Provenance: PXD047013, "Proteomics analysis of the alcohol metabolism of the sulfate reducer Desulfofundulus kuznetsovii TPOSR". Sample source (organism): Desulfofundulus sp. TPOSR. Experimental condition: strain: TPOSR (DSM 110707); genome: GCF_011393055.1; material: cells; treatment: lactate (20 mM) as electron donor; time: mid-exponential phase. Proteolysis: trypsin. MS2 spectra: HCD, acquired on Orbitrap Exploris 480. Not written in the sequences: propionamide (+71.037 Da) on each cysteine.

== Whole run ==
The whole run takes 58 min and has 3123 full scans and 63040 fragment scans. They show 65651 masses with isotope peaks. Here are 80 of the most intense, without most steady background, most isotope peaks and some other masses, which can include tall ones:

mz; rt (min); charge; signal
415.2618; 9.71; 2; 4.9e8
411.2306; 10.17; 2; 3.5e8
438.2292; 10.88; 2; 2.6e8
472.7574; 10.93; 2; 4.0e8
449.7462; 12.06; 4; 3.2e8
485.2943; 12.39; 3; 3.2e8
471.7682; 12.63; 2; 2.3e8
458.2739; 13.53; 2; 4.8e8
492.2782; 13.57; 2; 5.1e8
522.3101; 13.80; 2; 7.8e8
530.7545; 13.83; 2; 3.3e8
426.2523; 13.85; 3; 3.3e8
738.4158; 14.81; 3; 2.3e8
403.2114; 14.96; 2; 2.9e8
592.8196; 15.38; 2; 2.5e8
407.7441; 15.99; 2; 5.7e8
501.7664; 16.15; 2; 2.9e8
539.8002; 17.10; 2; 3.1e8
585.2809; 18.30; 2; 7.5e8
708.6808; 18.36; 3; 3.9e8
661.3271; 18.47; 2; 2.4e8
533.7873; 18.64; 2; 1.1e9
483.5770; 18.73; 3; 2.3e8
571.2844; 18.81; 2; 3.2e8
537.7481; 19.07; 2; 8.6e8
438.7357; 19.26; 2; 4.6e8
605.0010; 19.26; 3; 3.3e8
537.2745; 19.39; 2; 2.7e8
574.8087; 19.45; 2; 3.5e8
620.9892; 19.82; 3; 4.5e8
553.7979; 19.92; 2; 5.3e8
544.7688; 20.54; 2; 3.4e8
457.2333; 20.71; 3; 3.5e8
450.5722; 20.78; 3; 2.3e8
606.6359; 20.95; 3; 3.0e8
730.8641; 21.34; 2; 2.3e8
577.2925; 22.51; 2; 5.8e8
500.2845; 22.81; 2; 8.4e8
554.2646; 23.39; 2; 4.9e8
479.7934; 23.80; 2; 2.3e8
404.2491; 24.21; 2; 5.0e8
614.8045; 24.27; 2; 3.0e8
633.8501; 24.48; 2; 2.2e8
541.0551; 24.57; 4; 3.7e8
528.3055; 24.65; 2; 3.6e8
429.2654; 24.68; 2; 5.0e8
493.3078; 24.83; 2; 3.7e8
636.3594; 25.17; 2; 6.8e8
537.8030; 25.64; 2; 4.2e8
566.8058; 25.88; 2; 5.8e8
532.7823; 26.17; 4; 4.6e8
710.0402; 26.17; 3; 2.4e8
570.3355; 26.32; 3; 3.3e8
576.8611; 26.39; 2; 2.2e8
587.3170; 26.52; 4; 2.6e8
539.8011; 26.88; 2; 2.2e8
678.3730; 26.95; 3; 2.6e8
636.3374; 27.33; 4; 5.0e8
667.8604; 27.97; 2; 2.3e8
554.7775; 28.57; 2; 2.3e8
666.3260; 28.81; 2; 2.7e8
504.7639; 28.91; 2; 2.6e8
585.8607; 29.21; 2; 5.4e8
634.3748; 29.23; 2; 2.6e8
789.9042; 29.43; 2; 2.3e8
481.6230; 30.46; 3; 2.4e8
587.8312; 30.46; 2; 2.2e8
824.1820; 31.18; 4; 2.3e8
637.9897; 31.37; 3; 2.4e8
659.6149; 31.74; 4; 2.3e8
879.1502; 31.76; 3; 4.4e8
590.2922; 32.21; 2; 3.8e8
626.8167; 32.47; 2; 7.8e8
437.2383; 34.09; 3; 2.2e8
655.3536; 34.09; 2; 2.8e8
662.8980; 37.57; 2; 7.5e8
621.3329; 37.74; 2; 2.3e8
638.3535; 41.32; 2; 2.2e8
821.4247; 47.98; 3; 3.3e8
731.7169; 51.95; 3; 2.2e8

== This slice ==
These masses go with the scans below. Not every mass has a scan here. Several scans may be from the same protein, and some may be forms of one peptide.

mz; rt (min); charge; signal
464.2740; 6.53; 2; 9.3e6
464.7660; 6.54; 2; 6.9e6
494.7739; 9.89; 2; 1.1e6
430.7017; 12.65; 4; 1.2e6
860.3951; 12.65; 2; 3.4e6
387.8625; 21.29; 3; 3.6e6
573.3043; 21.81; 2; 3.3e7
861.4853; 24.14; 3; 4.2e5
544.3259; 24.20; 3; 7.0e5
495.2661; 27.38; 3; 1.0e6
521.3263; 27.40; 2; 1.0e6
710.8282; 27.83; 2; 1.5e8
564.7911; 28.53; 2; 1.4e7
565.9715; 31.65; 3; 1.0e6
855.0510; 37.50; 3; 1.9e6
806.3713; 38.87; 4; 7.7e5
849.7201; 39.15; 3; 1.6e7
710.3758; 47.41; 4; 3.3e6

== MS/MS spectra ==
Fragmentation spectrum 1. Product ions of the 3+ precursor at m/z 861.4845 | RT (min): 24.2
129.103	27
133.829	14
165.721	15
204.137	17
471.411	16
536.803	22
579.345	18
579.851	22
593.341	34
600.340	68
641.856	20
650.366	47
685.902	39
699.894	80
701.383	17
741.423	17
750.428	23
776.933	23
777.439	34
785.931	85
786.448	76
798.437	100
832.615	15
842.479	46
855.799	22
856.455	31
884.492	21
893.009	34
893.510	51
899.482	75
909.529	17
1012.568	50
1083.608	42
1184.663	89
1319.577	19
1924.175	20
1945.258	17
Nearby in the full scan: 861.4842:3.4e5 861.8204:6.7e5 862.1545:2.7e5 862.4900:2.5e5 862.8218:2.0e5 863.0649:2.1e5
ID: LKDRPNGKYINVTAITPTPLGEGK (confidence 0.99)
From: Formate--tetrahydrofolate ligase (fhs, A0A1M6DXT7, Desulfofundulus thermosubterraneus)
Marked peaks:
204.137	y2
600.340	y6
701.383	y7
798.437	y8
899.482	y9
1012.568	y10
1083.608	y11
1184.663	y12
909.529	b8
536.803	b9^2
593.341	b10^2
650.366	b11^2
699.894	b12^2
750.428	b13^2
785.931	b14^2
842.479	b15^2
893.009	b16^2
129.103	y1-H2O
641.856	b11-NH3^2
741.423	b13-H2O^2
776.933	b14-H2O^2
777.439	b14-NH3^2
884.492	b16-NH3^2
855.799	parent-NH3^3
893.510	b16^2 iso1

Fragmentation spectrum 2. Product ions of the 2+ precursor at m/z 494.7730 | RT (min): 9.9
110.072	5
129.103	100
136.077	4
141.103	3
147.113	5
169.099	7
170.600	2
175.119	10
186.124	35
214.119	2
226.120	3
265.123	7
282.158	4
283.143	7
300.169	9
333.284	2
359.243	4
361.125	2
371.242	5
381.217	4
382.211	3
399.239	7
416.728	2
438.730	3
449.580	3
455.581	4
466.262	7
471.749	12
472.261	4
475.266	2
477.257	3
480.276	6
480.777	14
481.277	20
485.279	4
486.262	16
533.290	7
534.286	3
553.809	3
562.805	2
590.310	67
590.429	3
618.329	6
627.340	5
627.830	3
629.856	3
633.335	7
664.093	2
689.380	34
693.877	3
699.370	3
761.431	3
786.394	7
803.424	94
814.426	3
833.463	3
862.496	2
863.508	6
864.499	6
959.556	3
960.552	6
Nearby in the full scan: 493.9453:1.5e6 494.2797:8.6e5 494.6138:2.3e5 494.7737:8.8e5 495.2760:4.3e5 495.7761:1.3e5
ID: GKNVGCAIR (confidence 0.99)
From: Formate--tetrahydrofolate ligase (fhs, A0A1M6DXT7, Desulfofundulus thermosubterraneus)
Marked peaks:
175.119	y1
359.243	y3
533.290	y4
590.310	y5
689.380	y6
803.424	y7
466.262	y8^2
186.124	b2
300.169	b3
399.239	b4
814.426	b8
786.394	y7-NH3
169.099	b2-NH3
282.158	b3-H2O
283.143	b3-NH3
382.211	b4-NH3
371.242	a4
486.262	parent-NH3^2
214.119	internal NV

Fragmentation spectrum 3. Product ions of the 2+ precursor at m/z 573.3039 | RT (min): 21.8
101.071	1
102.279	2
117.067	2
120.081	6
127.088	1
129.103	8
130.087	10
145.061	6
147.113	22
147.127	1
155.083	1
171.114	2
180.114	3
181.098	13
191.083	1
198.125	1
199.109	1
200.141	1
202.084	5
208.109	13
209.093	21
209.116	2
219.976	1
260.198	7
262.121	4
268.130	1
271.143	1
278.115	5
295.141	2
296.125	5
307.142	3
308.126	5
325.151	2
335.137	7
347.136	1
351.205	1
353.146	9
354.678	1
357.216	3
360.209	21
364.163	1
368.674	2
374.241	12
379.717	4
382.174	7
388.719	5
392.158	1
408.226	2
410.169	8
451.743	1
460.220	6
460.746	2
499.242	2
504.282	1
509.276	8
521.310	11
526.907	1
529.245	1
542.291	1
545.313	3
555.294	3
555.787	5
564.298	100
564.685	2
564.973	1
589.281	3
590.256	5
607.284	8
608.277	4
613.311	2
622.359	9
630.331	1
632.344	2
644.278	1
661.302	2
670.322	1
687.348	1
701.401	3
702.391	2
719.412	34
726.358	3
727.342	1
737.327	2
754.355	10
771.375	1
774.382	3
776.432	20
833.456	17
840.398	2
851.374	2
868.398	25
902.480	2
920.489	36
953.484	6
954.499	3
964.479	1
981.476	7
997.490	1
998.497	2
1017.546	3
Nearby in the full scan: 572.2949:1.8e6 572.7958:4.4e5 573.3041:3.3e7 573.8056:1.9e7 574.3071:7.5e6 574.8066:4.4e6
ID: QPSGGPTFNIK (confidence 0.99)
From: Formate--tetrahydrofolate ligase (fhs, A0A1M6DXT7, Desulfofundulus thermosubterraneus)
Marked peaks:
147.113	y1
260.198	y2
374.241	y3
521.310	y4
622.359	y5
719.412	y6
360.209	y6^2
776.432	y7
388.719	y7^2
833.456	y8
920.489	y9
460.746	y9^2
1017.546	y10
509.276	y10^2
129.103	y1-H2O
130.087	y1-NH3
357.216	y3-NH3
504.282	y4-NH3
701.401	y6-H2O
702.391	y6-NH3
351.205	y6-H2O^2
379.717	y7-H2O^2
408.226	y8-H2O^2
902.480	y9-H2O
451.743	y9-H2O^2
208.109	b2-H2O
209.093	b2-NH3
295.141	b3-H2O
296.125	b3-NH3
353.146	b4-NH3
410.169	b5-NH3
607.284	b7-H2O
754.355	b8-H2O
868.398	b9-H2O
981.476	b10-H2O
101.071	a1
198.125	a2
564.298	parent-H2O^2
117.067	internal SG-CO
127.088	internal GP-CO
145.061	internal SG
155.083	internal GP
171.114	internal PT-CO
181.098	internal PT-H2O
199.109	internal PT
202.084	internal SGG
262.121	internal FN
460.220	internal PTFN
120.081	immonium F

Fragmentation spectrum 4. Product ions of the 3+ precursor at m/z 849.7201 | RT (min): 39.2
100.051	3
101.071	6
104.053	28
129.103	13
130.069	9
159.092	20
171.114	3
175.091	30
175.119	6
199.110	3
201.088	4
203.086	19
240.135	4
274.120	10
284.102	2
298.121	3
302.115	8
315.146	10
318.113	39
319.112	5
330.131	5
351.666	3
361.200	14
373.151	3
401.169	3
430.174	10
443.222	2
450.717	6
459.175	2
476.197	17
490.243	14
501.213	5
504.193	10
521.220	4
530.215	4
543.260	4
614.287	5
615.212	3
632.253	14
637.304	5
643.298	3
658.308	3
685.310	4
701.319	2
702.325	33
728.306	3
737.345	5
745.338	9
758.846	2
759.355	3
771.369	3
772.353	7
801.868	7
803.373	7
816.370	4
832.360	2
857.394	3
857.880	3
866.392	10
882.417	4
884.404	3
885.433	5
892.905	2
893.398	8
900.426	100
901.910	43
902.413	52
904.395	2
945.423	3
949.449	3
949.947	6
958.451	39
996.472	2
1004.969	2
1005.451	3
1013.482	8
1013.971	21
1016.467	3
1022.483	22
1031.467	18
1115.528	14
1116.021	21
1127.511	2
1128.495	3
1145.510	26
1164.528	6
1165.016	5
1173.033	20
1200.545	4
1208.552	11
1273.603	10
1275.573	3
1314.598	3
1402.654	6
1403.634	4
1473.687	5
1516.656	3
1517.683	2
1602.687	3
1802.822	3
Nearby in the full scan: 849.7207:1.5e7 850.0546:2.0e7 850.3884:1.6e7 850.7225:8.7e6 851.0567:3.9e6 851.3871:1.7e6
ID: MADWQIAEEAEK[Acetyl]NM[Oxidation]PTPGEWR (confidence 0.98)
From: Formate--tetrahydrofolate ligase (fhs, A0A1M6DXT7, Desulfofundulus thermosubterraneus)
Marked peaks:
175.119	y1
361.200	y2
490.243	y3
1273.603	y10
637.304	y10^2
1402.654	y11
1473.687	y12
737.345	y12^2
801.868	y13^2
866.392	y14^2
1802.822	y15
901.910	y15^2
958.451	y16^2
1022.483	y17^2
1115.528	y18^2
1173.033	y19^2
1208.552	y20^2
203.086	b2
318.113	b3
504.193	b4
632.253	b5
745.338	b6
816.370	b7
945.423	b8
1145.510	b10
857.394	y14-H2O^2
857.880	y14-NH3^2
892.905	y15-H2O^2
893.398	y15-NH3^2
949.449	y16-H2O^2
949.947	y16-NH3^2
1013.482	y17-H2O^2
1013.971	y17-NH3^2
1164.528	y19-NH3^2
728.306	b6-NH3
175.091	a2
476.197	a4
171.114	internal PT-CO
199.110	internal PT
201.088	internal AE
274.120	internal DW-CO
302.115	internal DW
315.146	internal WQ
330.131	internal AEE
373.151	internal ADW
401.169	internal AEEA
430.174	internal DWQ
459.175	internal EEAE
501.213	internal ADWQ
543.260	internal DWQI
101.071	immonium Q
104.053	immonium M
159.092	immonium W
902.413	y15^2 iso1
1116.021	y18^2 iso1

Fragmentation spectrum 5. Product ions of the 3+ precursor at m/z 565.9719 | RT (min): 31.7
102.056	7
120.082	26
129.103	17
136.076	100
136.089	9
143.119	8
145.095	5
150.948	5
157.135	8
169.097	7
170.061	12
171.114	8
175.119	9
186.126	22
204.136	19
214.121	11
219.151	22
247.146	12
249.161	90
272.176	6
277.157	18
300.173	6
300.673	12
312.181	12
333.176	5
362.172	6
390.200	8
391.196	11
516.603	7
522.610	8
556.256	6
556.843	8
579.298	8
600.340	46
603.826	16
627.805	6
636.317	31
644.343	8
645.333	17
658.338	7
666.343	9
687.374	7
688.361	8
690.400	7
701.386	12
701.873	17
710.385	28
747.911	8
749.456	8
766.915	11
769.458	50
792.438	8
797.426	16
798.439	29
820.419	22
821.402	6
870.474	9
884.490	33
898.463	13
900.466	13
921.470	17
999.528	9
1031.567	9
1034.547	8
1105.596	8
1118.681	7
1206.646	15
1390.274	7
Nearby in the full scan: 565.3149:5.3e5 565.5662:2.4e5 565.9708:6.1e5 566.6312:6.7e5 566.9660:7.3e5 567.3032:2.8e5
ID: no peptide assigned

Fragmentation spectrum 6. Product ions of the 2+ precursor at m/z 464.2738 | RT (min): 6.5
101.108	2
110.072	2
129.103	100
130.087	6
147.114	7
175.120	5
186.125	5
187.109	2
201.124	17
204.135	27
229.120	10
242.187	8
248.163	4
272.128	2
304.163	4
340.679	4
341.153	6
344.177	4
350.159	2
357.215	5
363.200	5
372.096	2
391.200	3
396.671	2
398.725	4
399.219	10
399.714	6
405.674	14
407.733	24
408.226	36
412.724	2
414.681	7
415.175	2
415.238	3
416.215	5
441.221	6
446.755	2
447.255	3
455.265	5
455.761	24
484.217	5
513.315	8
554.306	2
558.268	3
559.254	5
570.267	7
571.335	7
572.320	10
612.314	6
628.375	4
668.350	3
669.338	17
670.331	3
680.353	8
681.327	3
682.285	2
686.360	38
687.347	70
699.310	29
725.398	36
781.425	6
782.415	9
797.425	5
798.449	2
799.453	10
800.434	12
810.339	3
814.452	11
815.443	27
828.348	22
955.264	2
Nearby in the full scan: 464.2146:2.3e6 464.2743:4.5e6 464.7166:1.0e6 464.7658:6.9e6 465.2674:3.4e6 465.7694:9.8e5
ID: LKDRPNGK (confidence 0.99)
From: Formate--tetrahydrofolate ligase (fhs, A0A1M6DXT7, Desulfofundulus thermosubterraneus)
Marked peaks:
147.114	y1
204.135	y2
415.238	y4
571.335	y5
686.360	y6
814.452	y7
407.733	y7^2
242.187	b2
357.215	b3
513.315	b4
781.425	b7
129.103	y1-H2O
130.087	y1-NH3
186.125	y2-H2O
187.109	y2-NH3
554.306	y5-NH3
668.350	y6-H2O
669.338	y6-NH3
797.425	y7-NH3
398.725	y7-H2O^2
399.219	y7-NH3^2
455.265	parent-H2O^2
455.761	parent-NH3^2
101.108	immonium K

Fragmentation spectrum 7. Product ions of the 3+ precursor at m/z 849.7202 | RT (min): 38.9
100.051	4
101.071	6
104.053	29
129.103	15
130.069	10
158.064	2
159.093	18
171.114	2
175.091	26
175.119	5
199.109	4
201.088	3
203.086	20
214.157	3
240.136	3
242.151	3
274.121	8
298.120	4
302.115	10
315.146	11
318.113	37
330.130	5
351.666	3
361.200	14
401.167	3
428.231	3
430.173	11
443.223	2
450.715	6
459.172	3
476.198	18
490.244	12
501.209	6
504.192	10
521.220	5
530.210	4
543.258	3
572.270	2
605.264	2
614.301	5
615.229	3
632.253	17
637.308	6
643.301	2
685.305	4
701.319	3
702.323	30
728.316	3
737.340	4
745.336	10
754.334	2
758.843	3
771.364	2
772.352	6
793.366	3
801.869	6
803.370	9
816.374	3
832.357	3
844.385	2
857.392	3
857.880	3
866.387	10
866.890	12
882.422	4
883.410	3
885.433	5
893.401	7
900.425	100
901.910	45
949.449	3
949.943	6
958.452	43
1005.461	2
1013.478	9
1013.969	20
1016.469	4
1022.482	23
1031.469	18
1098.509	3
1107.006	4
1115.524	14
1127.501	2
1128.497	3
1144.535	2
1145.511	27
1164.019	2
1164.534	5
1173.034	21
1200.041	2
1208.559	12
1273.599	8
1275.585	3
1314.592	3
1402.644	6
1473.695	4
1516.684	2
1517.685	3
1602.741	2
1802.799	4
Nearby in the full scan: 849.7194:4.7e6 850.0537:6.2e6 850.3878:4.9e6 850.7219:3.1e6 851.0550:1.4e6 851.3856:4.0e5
Same precursor as scan 4 and at about the same time. Shared peaks include that scan's y13^2, y14^2, y15^2, y16^2, y17^2, y18^2, y19^2 and y20^2.
ID: MADWQIAEEAEK[Acetyl]NM[Oxidation]PTPGEWR (confidence 0.99)
From: Formate--tetrahydrofolate ligase (fhs, A0A1M6DXT7, Desulfofundulus thermosubterraneus)
Marked peaks:
175.119	y1
361.200	y2
490.244	y3
1273.599	y10
637.308	y10^2
1402.644	y11
1473.695	y12
737.340	y12^2
1602.741	y13
801.869	y13^2
866.387	y14^2
901.910	y15^2
958.452	y16^2
1022.482	y17^2
1115.524	y18^2
1173.034	y19^2
1208.559	y20^2
203.086	b2
318.113	b3
504.192	b4
632.253	b5
745.336	b6
816.374	b7
1145.511	b10
1802.799	b15
793.366	y13-NH3^2
857.392	y14-H2O^2
857.880	y14-NH3^2
893.401	y15-NH3^2
949.449	y16-H2O^2
949.943	y16-NH3^2
1013.478	y17-H2O^2
1013.969	y17-NH3^2
1107.006	y18-NH3^2
1164.019	y19-H2O^2
1164.534	y19-NH3^2
1200.041	y20-NH3^2
615.229	b5-NH3
728.316	b6-NH3
1127.501	b10-H2O
175.091	a2
476.198	a4
171.114	internal PT-CO
199.109	internal PT
201.088	internal AE
214.157	internal QI-CO
242.151	internal QI
274.121	internal DW-CO
302.115	internal DW
315.146	internal WQ
330.130	internal AEE
401.167	internal AEEA
428.231	internal WQI
430.173	internal DWQ
459.172	internal EEAE
501.209	internal ADWQ
543.258	internal DWQI
101.071	immonium Q
104.053	immonium M
159.093	immonium W
866.890	y14^2 iso1
1128.497	b10-H2O iso1

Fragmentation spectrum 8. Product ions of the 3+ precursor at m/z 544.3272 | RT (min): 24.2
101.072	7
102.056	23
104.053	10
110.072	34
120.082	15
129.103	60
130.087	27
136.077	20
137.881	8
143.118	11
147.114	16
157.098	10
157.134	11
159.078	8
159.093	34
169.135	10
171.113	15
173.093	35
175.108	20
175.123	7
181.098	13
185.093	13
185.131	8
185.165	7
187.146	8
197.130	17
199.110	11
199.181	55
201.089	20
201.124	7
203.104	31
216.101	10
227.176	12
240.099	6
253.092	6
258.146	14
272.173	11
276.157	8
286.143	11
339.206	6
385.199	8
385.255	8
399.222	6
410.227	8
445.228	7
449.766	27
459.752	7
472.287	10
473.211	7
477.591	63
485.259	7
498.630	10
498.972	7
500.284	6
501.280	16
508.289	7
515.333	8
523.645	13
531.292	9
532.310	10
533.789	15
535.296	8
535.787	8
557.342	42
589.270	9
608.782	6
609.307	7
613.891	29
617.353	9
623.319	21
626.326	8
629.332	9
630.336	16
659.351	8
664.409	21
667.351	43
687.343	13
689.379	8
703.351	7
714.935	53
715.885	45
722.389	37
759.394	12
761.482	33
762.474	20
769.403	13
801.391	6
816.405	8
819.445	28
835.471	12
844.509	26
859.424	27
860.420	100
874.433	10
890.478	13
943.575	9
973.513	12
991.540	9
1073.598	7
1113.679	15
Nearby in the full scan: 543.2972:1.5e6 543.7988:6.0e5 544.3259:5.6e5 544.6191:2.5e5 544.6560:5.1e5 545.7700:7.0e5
ID: TTTTIGLVEGLGKRGK (confidence 0.90)
From: Formate--tetrahydrofolate ligase (fhs, A0A1M6DXT7, Desulfofundulus thermosubterraneus)
Marked peaks:
147.114	y1
844.509	y8
943.575	y9
472.287	y9^2
1113.679	y11
557.342	y11^2
613.891	y12^2
664.409	y13^2
714.935	y14^2
203.104	b2
973.513	b10
129.103	y1-H2O
130.087	y1-NH3
185.093	b2-H2O
286.143	b3-H2O
500.284	b5-H2O
175.108	a2
276.157	a3
102.056	immonium E

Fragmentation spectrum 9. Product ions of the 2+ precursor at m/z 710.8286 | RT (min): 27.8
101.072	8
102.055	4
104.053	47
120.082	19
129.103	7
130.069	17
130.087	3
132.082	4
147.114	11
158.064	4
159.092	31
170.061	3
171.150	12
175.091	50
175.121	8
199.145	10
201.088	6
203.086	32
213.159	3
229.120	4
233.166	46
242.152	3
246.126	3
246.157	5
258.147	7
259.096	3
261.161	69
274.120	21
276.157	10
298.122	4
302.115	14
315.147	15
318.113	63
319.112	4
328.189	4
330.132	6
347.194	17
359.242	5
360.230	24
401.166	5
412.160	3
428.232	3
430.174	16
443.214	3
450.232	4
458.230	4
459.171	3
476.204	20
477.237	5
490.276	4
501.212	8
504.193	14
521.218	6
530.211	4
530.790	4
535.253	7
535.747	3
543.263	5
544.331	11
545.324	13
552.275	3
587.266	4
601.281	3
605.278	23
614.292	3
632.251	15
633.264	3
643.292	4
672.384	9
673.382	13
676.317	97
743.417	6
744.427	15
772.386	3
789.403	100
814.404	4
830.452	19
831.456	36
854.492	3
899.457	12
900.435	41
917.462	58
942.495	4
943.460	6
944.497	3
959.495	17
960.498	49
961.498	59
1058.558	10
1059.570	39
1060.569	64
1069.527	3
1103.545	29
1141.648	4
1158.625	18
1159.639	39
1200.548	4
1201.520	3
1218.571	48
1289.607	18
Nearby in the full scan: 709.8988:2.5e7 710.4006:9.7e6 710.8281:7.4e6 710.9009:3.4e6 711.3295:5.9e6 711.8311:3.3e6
Compared with scan 4, the neutral mass is about 1126.50 Da lighter. Recurring here: that scan's b2, b3, b4 and b5. Shifted by that mass, divided by the ion's charge: scan 4's y11 to 276.157 (y2 here), y12 to 347.194 (y3 here), y15 to 676.317 (y6 here), y18^2 to 552.275 (y9^2 here).
ID: MADWQIAEEAEK (confidence 0.99)
From: Formate--tetrahydrofolate ligase (fhs, A0A1M6DXT7, Desulfofundulus thermosubterraneus)
Marked peaks:
147.114	y1
276.157	y2
347.194	y3
605.278	y5
676.317	y6
789.403	y7
917.462	y8
1103.545	y9
552.275	y9^2
1218.571	y10
1289.607	y11
203.086	b2
318.113	b3
504.193	b4
632.251	b5
129.103	y1-H2O
130.087	y1-NH3
258.147	y2-H2O
458.230	y4-H2O
587.266	y5-H2O
899.457	y8-H2O
900.435	y8-NH3
450.232	y8-H2O^2
1200.548	y10-H2O
601.281	y10-NH3^2
175.091	a2
201.088	internal AE
242.152	internal QI
274.120	internal DW-CO
302.115	internal DW
315.147	internal WQ
330.132	internal AEE
401.166	internal AEEA
428.232	internal WQI
430.174	internal DWQ
443.214	internal IAEE
501.212	internal ADWQ
101.072	immonium Q
102.055	immonium E
104.053	immonium M
159.092	immonium W

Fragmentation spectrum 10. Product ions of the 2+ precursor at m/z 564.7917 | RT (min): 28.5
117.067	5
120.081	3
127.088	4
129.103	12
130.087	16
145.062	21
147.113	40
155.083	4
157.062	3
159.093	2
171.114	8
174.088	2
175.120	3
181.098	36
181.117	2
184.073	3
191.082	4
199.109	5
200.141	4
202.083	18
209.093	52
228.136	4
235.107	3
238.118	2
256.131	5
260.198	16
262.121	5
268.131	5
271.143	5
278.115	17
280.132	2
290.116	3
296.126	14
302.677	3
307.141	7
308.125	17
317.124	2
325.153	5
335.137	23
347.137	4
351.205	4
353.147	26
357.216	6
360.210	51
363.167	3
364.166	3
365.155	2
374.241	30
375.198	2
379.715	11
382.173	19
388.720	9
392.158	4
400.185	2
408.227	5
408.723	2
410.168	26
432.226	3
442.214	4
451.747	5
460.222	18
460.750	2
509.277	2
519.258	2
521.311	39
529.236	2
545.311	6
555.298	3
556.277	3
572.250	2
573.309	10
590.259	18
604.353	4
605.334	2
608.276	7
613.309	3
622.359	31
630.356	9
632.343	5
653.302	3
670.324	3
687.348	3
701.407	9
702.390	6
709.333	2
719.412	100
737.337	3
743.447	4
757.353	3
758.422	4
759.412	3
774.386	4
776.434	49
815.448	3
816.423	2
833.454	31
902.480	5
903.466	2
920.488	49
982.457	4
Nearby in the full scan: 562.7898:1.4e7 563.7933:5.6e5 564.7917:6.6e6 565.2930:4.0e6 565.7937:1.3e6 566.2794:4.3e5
Against scan 3, this peptide measures about 17.02 Da lighter. Shared peaks include that scan's y6, y6^2, y7, y7^2, y8, y9, y9^2 and y10^2.
ID: [Gln->pyro-Glu]-QPSGGPTFNIK (confidence 0.99)
From: Formate--tetrahydrofolate ligase (fhs, A0A1M6DXT7, Desulfofundulus thermosubterraneus)
Marked peaks:
147.113	y1
260.198	y2
374.241	y3
521.311	y4
622.359	y5
719.412	y6
360.210	y6^2
776.434	y7
388.720	y7^2
833.454	y8
920.488	y9
460.750	y9^2
509.277	y10^2
209.093	b2
296.126	b3
353.147	b4
410.168	b5
608.276	b7
129.103	y1-H2O
130.087	y1-NH3
357.216	y3-NH3
604.353	y5-H2O
605.334	y5-NH3
302.677	y5-H2O^2
701.407	y6-H2O
702.390	y6-NH3
351.205	y6-H2O^2
758.422	y7-H2O
759.412	y7-NH3
379.715	y7-H2O^2
815.448	y8-H2O
816.423	y8-NH3
408.227	y8-H2O^2
408.723	y8-NH3^2
902.480	y9-H2O
903.466	y9-NH3
451.747	y9-H2O^2
191.082	b2-H2O
278.115	b3-H2O
335.137	b4-H2O
392.158	b5-H2O
590.259	b7-H2O
181.098	a2
268.131	a3
325.153	a4
382.173	a5
556.277	parent-NH3^2
117.067	internal SG-CO
127.088	internal GP-CO
145.062	internal SG
155.083	internal GP
171.114	internal PT-CO
184.073	internal SGG-H2O
199.109	internal PT
200.141	internal NI-CO
202.083	internal SGG
228.136	internal NI
238.118	internal GPT-H2O
256.131	internal GPT
262.121	internal FN
363.167	internal TFN
460.222	internal PTFN
573.309	internal PTFNI
120.081	immonium F

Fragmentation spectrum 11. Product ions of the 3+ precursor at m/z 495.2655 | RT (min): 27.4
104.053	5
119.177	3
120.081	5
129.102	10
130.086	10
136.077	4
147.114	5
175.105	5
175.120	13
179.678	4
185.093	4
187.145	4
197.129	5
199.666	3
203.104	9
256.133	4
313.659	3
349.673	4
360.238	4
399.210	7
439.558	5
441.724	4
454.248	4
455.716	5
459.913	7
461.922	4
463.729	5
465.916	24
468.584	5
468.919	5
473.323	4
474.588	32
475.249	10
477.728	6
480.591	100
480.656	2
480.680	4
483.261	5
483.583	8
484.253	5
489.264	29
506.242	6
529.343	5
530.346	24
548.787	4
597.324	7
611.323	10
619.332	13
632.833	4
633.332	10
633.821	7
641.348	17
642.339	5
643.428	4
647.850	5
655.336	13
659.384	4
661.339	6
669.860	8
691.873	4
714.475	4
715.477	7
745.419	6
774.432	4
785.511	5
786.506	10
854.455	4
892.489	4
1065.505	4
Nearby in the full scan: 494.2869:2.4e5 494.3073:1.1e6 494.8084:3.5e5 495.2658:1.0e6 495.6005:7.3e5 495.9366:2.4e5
ID: TTTTIGLVEGLGKR with a calcium ion in place of two protons (+37.947 Da); the site is not settled (confidence 0.40)
From: Formate--tetrahydrofolate ligase (fhs, A0A1M6DXT7, Desulfofundulus thermosubterraneus), if the peptide is right
Marked peaks:
175.120	y1
360.238	y3
473.323	y4
530.346	y5
641.348	y12^2
691.873	y13^2
203.104	b2
655.336	b13^2
475.249	y9-NH3^2
632.833	y12-NH3^2
185.093	b2-H2O
489.264	parent-H2O^3

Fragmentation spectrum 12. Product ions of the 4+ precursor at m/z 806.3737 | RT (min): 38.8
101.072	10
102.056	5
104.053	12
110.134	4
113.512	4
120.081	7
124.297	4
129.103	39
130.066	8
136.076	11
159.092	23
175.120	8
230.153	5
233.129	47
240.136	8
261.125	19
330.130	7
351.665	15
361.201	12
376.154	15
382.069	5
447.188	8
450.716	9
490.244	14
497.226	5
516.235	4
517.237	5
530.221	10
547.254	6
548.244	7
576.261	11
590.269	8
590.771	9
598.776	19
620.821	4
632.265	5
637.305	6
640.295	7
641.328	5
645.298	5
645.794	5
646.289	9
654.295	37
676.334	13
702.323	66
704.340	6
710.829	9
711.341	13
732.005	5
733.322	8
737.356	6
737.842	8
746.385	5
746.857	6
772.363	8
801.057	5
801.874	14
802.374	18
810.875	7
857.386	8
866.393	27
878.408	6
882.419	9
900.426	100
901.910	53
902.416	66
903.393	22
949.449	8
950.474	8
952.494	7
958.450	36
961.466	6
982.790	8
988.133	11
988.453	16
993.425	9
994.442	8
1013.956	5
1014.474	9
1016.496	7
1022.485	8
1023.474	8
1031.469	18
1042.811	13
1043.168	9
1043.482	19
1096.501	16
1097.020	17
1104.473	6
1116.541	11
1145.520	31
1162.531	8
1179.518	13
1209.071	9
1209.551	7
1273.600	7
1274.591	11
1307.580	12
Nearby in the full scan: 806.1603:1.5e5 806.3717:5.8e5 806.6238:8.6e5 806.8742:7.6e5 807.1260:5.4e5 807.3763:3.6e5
Against scan 7, the neutral mass is about 675.33 Da heavier. Shared peaks include that scan's y10, y10^2, y12^2, y13^2, y14^2, y15^2, y16^2 and y17^2. Moved by the same mass: that scan's b2 to 878.408 (b8 here), b3 to 993.425 (b9 here), b4 to 1179.518 (b10 here), b5 to 1307.580 (b11 here).
ID: PYDATKMADWQIAEEAEK[Acetyl]NM[Oxidation]PTPGEWR (confidence 0.98)
From: Formate--tetrahydrofolate ligase (fhs, A0A1M6DXT7, Desulfofundulus thermosubterraneus)
Marked peaks:
175.120	y1
361.201	y2
490.244	y3
1273.600	y10
637.305	y10^2
737.356	y12^2
801.874	y13^2
866.393	y14^2
901.910	y15^2
958.450	y16^2
1022.485	y17^2
988.133	y25^3
261.125	b2
376.154	b3
447.188	b4
548.244	b5
676.334	b6
878.408	b8
993.425	b9
497.226	b9^2
1179.518	b10
590.269	b10^2
1307.580	b11
654.295	b11^2
710.829	b12^2
810.875	b14^2
857.386	y14-H2O^2
949.449	y16-H2O^2
1013.956	y17-NH3^2
530.221	b5-H2O
645.298	b11-H2O^2
702.323	b12-NH3^2
737.842	b13-NH3^2
802.374	b14-NH3^2
902.416	b16-NH3^2
233.129	a2
230.153	internal TK
330.130	internal AEE
101.072	immonium Q
102.056	immonium E
104.053	immonium M
136.076	immonium Y
159.092	immonium W
590.771	b10^2 iso1
645.794	b11-H2O^2 iso1

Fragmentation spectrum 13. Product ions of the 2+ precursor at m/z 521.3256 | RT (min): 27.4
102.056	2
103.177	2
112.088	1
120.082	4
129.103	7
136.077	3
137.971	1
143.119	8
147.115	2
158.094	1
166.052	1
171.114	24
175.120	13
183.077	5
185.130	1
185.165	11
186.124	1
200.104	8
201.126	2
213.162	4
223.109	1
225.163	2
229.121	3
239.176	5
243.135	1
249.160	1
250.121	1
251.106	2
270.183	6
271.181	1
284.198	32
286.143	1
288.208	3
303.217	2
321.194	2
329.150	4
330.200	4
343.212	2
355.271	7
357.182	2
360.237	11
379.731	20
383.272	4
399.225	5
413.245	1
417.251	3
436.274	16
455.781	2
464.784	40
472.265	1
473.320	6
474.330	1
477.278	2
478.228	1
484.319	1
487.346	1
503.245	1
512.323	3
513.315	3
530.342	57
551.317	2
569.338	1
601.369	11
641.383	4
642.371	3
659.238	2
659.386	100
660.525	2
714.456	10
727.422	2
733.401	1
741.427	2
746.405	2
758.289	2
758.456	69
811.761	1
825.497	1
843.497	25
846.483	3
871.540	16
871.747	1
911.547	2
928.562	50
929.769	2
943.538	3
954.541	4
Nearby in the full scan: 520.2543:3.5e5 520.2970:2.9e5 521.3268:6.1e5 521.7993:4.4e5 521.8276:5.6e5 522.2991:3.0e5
ID: IGLVEGLGKR (confidence 0.99)
From: Formate--tetrahydrofolate ligase (fhs, A0A1M6DXT7, Desulfofundulus thermosubterraneus)
Marked peaks:
175.120	y1
303.217	y2
360.237	y3
473.320	y4
530.342	y5
659.386	y6
330.200	y6^2
758.456	y7
379.731	y7^2
871.540	y8
436.274	y8^2
928.562	y9
464.784	y9^2
171.114	b2
284.198	b3
569.338	b6
158.094	y1-NH3
343.212	y3-NH3
513.315	y5-NH3
641.383	y6-H2O
321.194	y6-H2O^2
741.427	y7-NH3
455.781	y9-H2O^2
551.317	b6-H2O
143.119	a2
512.323	parent-H2O^2
185.165	internal LV-CO
186.124	internal GK
201.126	internal VE-CO
213.162	internal LV
229.121	internal VE
270.183	internal GLV
286.143	internal VEG
357.182	internal EGLG
399.225	internal GLVE
102.056	immonium E
112.088	immonium R-NH3

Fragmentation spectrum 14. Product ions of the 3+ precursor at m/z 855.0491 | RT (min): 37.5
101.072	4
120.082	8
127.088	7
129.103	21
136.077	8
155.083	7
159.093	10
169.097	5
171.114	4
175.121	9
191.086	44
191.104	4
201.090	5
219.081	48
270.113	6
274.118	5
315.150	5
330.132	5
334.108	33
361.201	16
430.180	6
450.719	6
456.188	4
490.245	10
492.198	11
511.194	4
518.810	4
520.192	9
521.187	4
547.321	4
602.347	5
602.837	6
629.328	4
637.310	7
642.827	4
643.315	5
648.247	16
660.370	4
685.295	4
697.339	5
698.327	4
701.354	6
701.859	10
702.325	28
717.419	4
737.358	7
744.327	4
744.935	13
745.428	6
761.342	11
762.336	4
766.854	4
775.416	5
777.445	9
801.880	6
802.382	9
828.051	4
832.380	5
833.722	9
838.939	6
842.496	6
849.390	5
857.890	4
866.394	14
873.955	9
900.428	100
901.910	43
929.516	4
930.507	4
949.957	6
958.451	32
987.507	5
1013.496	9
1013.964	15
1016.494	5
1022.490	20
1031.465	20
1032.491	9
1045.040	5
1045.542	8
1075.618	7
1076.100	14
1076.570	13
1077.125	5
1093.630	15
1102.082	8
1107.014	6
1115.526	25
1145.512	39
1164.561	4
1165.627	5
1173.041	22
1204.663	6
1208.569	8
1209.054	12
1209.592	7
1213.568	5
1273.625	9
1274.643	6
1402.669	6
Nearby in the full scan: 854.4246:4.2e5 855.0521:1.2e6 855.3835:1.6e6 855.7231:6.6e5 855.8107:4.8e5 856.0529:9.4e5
Against scan 7, the neutral mass is about 15.99 Da heavier. The peaks in common include scan 7's y13^2, y14^2, y15^2, y16^2, y17^2, y18^2, y19^2 and y20^2. Moved by the same mass: scan 7's b3 to 334.108, b4 to 520.192, b5 to 648.247, b7 to 832.380.
ID: M[Oxidation]ADWQIAEEAEK[Acetyl]NM[Oxidation]PTPGEWR (confidence 0.98)
From: Formate--tetrahydrofolate ligase (fhs, A0A1M6DXT7, Desulfofundulus thermosubterraneus)
Marked peaks:
175.121	y1
361.201	y2
490.245	y3
1273.625	y10
637.310	y10^2
1402.669	y11
737.358	y12^2
801.880	y13^2
866.394	y14^2
901.910	y15^2
958.451	y16^2
1022.490	y17^2
1115.526	y18^2
1173.041	y19^2
1208.569	y20^2
219.081	b2
334.108	b3
520.192	b4
648.247	b5
761.342	b6
832.380	b7
857.890	y14-NH3^2
949.957	y16-NH3^2
1013.496	y17-H2O^2
1013.964	y17-NH3^2
1107.014	y18-NH3^2
155.083	b2-CH4SO
270.113	b3-CH4SO
697.339	b6-CH4SO
191.086	a2
492.198	a4
833.722	parent-CH4SO^3
849.390	parent-NH3^3
201.090	internal AE
315.150	internal WQ
330.132	internal AEE
430.180	internal DWQ
101.072	immonium Q
159.093	immonium W
802.382	y13^2 iso1

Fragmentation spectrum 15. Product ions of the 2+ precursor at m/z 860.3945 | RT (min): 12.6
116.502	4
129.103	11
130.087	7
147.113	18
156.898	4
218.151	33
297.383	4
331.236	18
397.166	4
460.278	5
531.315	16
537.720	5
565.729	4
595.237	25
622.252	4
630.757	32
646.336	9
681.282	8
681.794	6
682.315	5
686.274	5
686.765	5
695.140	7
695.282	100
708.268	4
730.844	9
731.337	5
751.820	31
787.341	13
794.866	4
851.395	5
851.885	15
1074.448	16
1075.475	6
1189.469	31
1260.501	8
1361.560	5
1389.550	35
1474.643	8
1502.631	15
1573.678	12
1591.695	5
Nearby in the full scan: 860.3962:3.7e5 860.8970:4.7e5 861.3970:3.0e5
ID: MQHERNYDDAELAK (confidence 0.99)
From: Formate--tetrahydrofolate ligase (fhs, A0A1M6DXT7, Desulfofundulus thermosubterraneus)
Marked peaks:
147.113	y1
218.151	y2
331.236	y3
460.278	y4
531.315	y5
646.336	y6
730.844	y12^2
794.866	y13^2
397.166	b3
682.315	b5
1074.448	b8
537.720	b8^2
1189.469	b9
595.237	b9^2
1260.501	b10
630.757	b10^2
1389.550	b11
695.282	b11^2
1502.631	b12
751.820	b12^2
1573.678	b13
787.341	b13^2
129.103	y1-H2O
130.087	y1-NH3
622.252	b10-NH3^2
686.274	b11-H2O^2
686.765	b11-NH3^2
1361.560	a11
1474.643	a12
851.395	parent-H2O^2
851.885	parent-NH3^2

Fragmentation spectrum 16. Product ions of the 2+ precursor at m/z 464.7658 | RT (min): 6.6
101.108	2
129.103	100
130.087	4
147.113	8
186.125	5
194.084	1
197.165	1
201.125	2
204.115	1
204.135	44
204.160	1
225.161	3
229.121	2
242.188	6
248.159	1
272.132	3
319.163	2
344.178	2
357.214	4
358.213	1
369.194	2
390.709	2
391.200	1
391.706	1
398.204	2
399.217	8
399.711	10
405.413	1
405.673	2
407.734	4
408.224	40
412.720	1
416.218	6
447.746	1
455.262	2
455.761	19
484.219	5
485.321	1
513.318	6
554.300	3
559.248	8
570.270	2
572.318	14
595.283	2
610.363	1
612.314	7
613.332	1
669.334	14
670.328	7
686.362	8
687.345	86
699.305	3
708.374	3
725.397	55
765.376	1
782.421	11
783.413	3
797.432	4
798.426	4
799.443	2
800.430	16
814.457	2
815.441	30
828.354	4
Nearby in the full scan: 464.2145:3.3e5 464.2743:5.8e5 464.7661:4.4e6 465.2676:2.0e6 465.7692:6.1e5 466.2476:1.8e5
Compared with scan 6, this peptide measures about 0.98 Da heavier. Shared peaks include that scan's b2, b3, b4, y1 and y2. Moved by the same mass: scan 6's b7 to 782.421, y4 to 416.218, y5 to 572.318, y6 to 687.345, y7 to 815.441.
ID: LKDRPN[Deamidated]GK (confidence 0.99)
From: Formate--tetrahydrofolate ligase (fhs, A0A1M6DXT7, Desulfofundulus thermosubterraneus)
Marked peaks:
147.113	y1
204.135	y2
319.163	y3
416.218	y4
572.318	y5
687.345	y6
344.178	y6^2
815.441	y7
408.224	y7^2
242.188	b2
357.214	b3
513.318	b4
725.397	b6
782.421	b7
129.103	y1-H2O
130.087	y1-NH3
186.125	y2-H2O
398.204	y4-H2O
669.334	y6-H2O
797.432	y7-H2O
399.217	y7-H2O^2
399.711	y7-NH3^2
225.161	b2-NH3
248.159	b4-H2O^2
708.374	b6-NH3
485.321	a4
455.761	parent-H2O^2
484.219	internal DRPN[Deamidated]
101.108	immonium K

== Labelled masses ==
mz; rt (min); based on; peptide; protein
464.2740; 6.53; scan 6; LKDRPNGK; fhs
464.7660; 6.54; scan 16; LKDRPN[Deamidated]GK; fhs
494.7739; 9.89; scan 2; GKNVGCAIR; fhs
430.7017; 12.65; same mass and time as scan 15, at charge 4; MQHERNYDDAELAK; fhs
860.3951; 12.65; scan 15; MQHERNYDDAELAK; fhs
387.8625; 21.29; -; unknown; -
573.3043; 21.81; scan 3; QPSGGPTFNIK; fhs
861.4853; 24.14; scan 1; LKDRPNGKYINVTAITPTPLGEGK; fhs
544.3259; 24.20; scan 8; TTTTIGLVEGLGKRGK; fhs
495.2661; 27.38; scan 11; TTTTIGLVEGLGKR + a calcium ion in place of two protons (+37.947 Da) (site open) (only a guess); fhs, if the peptide is right
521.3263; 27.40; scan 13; IGLVEGLGKR; fhs
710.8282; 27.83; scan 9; MADWQIAEEAEK; fhs
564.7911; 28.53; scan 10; [Gln->pyro-Glu]-QPSGGPTFNIK; fhs
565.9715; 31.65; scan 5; unknown; -
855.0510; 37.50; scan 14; M[Oxidation]ADWQIAEEAEK[Acetyl]NM[Oxidation]PTPGEWR; fhs
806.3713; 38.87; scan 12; PYDATKMADWQIAEEAEK[Acetyl]NM[Oxidation]PTPGEWR; fhs
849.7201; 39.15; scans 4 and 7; MADWQIAEEAEK[Acetyl]NM[Oxidation]PTPGEWR; fhs
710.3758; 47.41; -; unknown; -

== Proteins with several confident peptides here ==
- Scans 1, 2, 3, 4, 6, 7, 8, 9, 10, 12, 13, 14, 15 and 16: 10 peptides of Formate--tetrahydrofolate ligase (fhs, A0A1M6DXT7, Desulfofundulus thermosubterraneus). These scans cover residues 2-28, 56-113 and 156-169 of its 586 residues. Scan 11 may belong here too.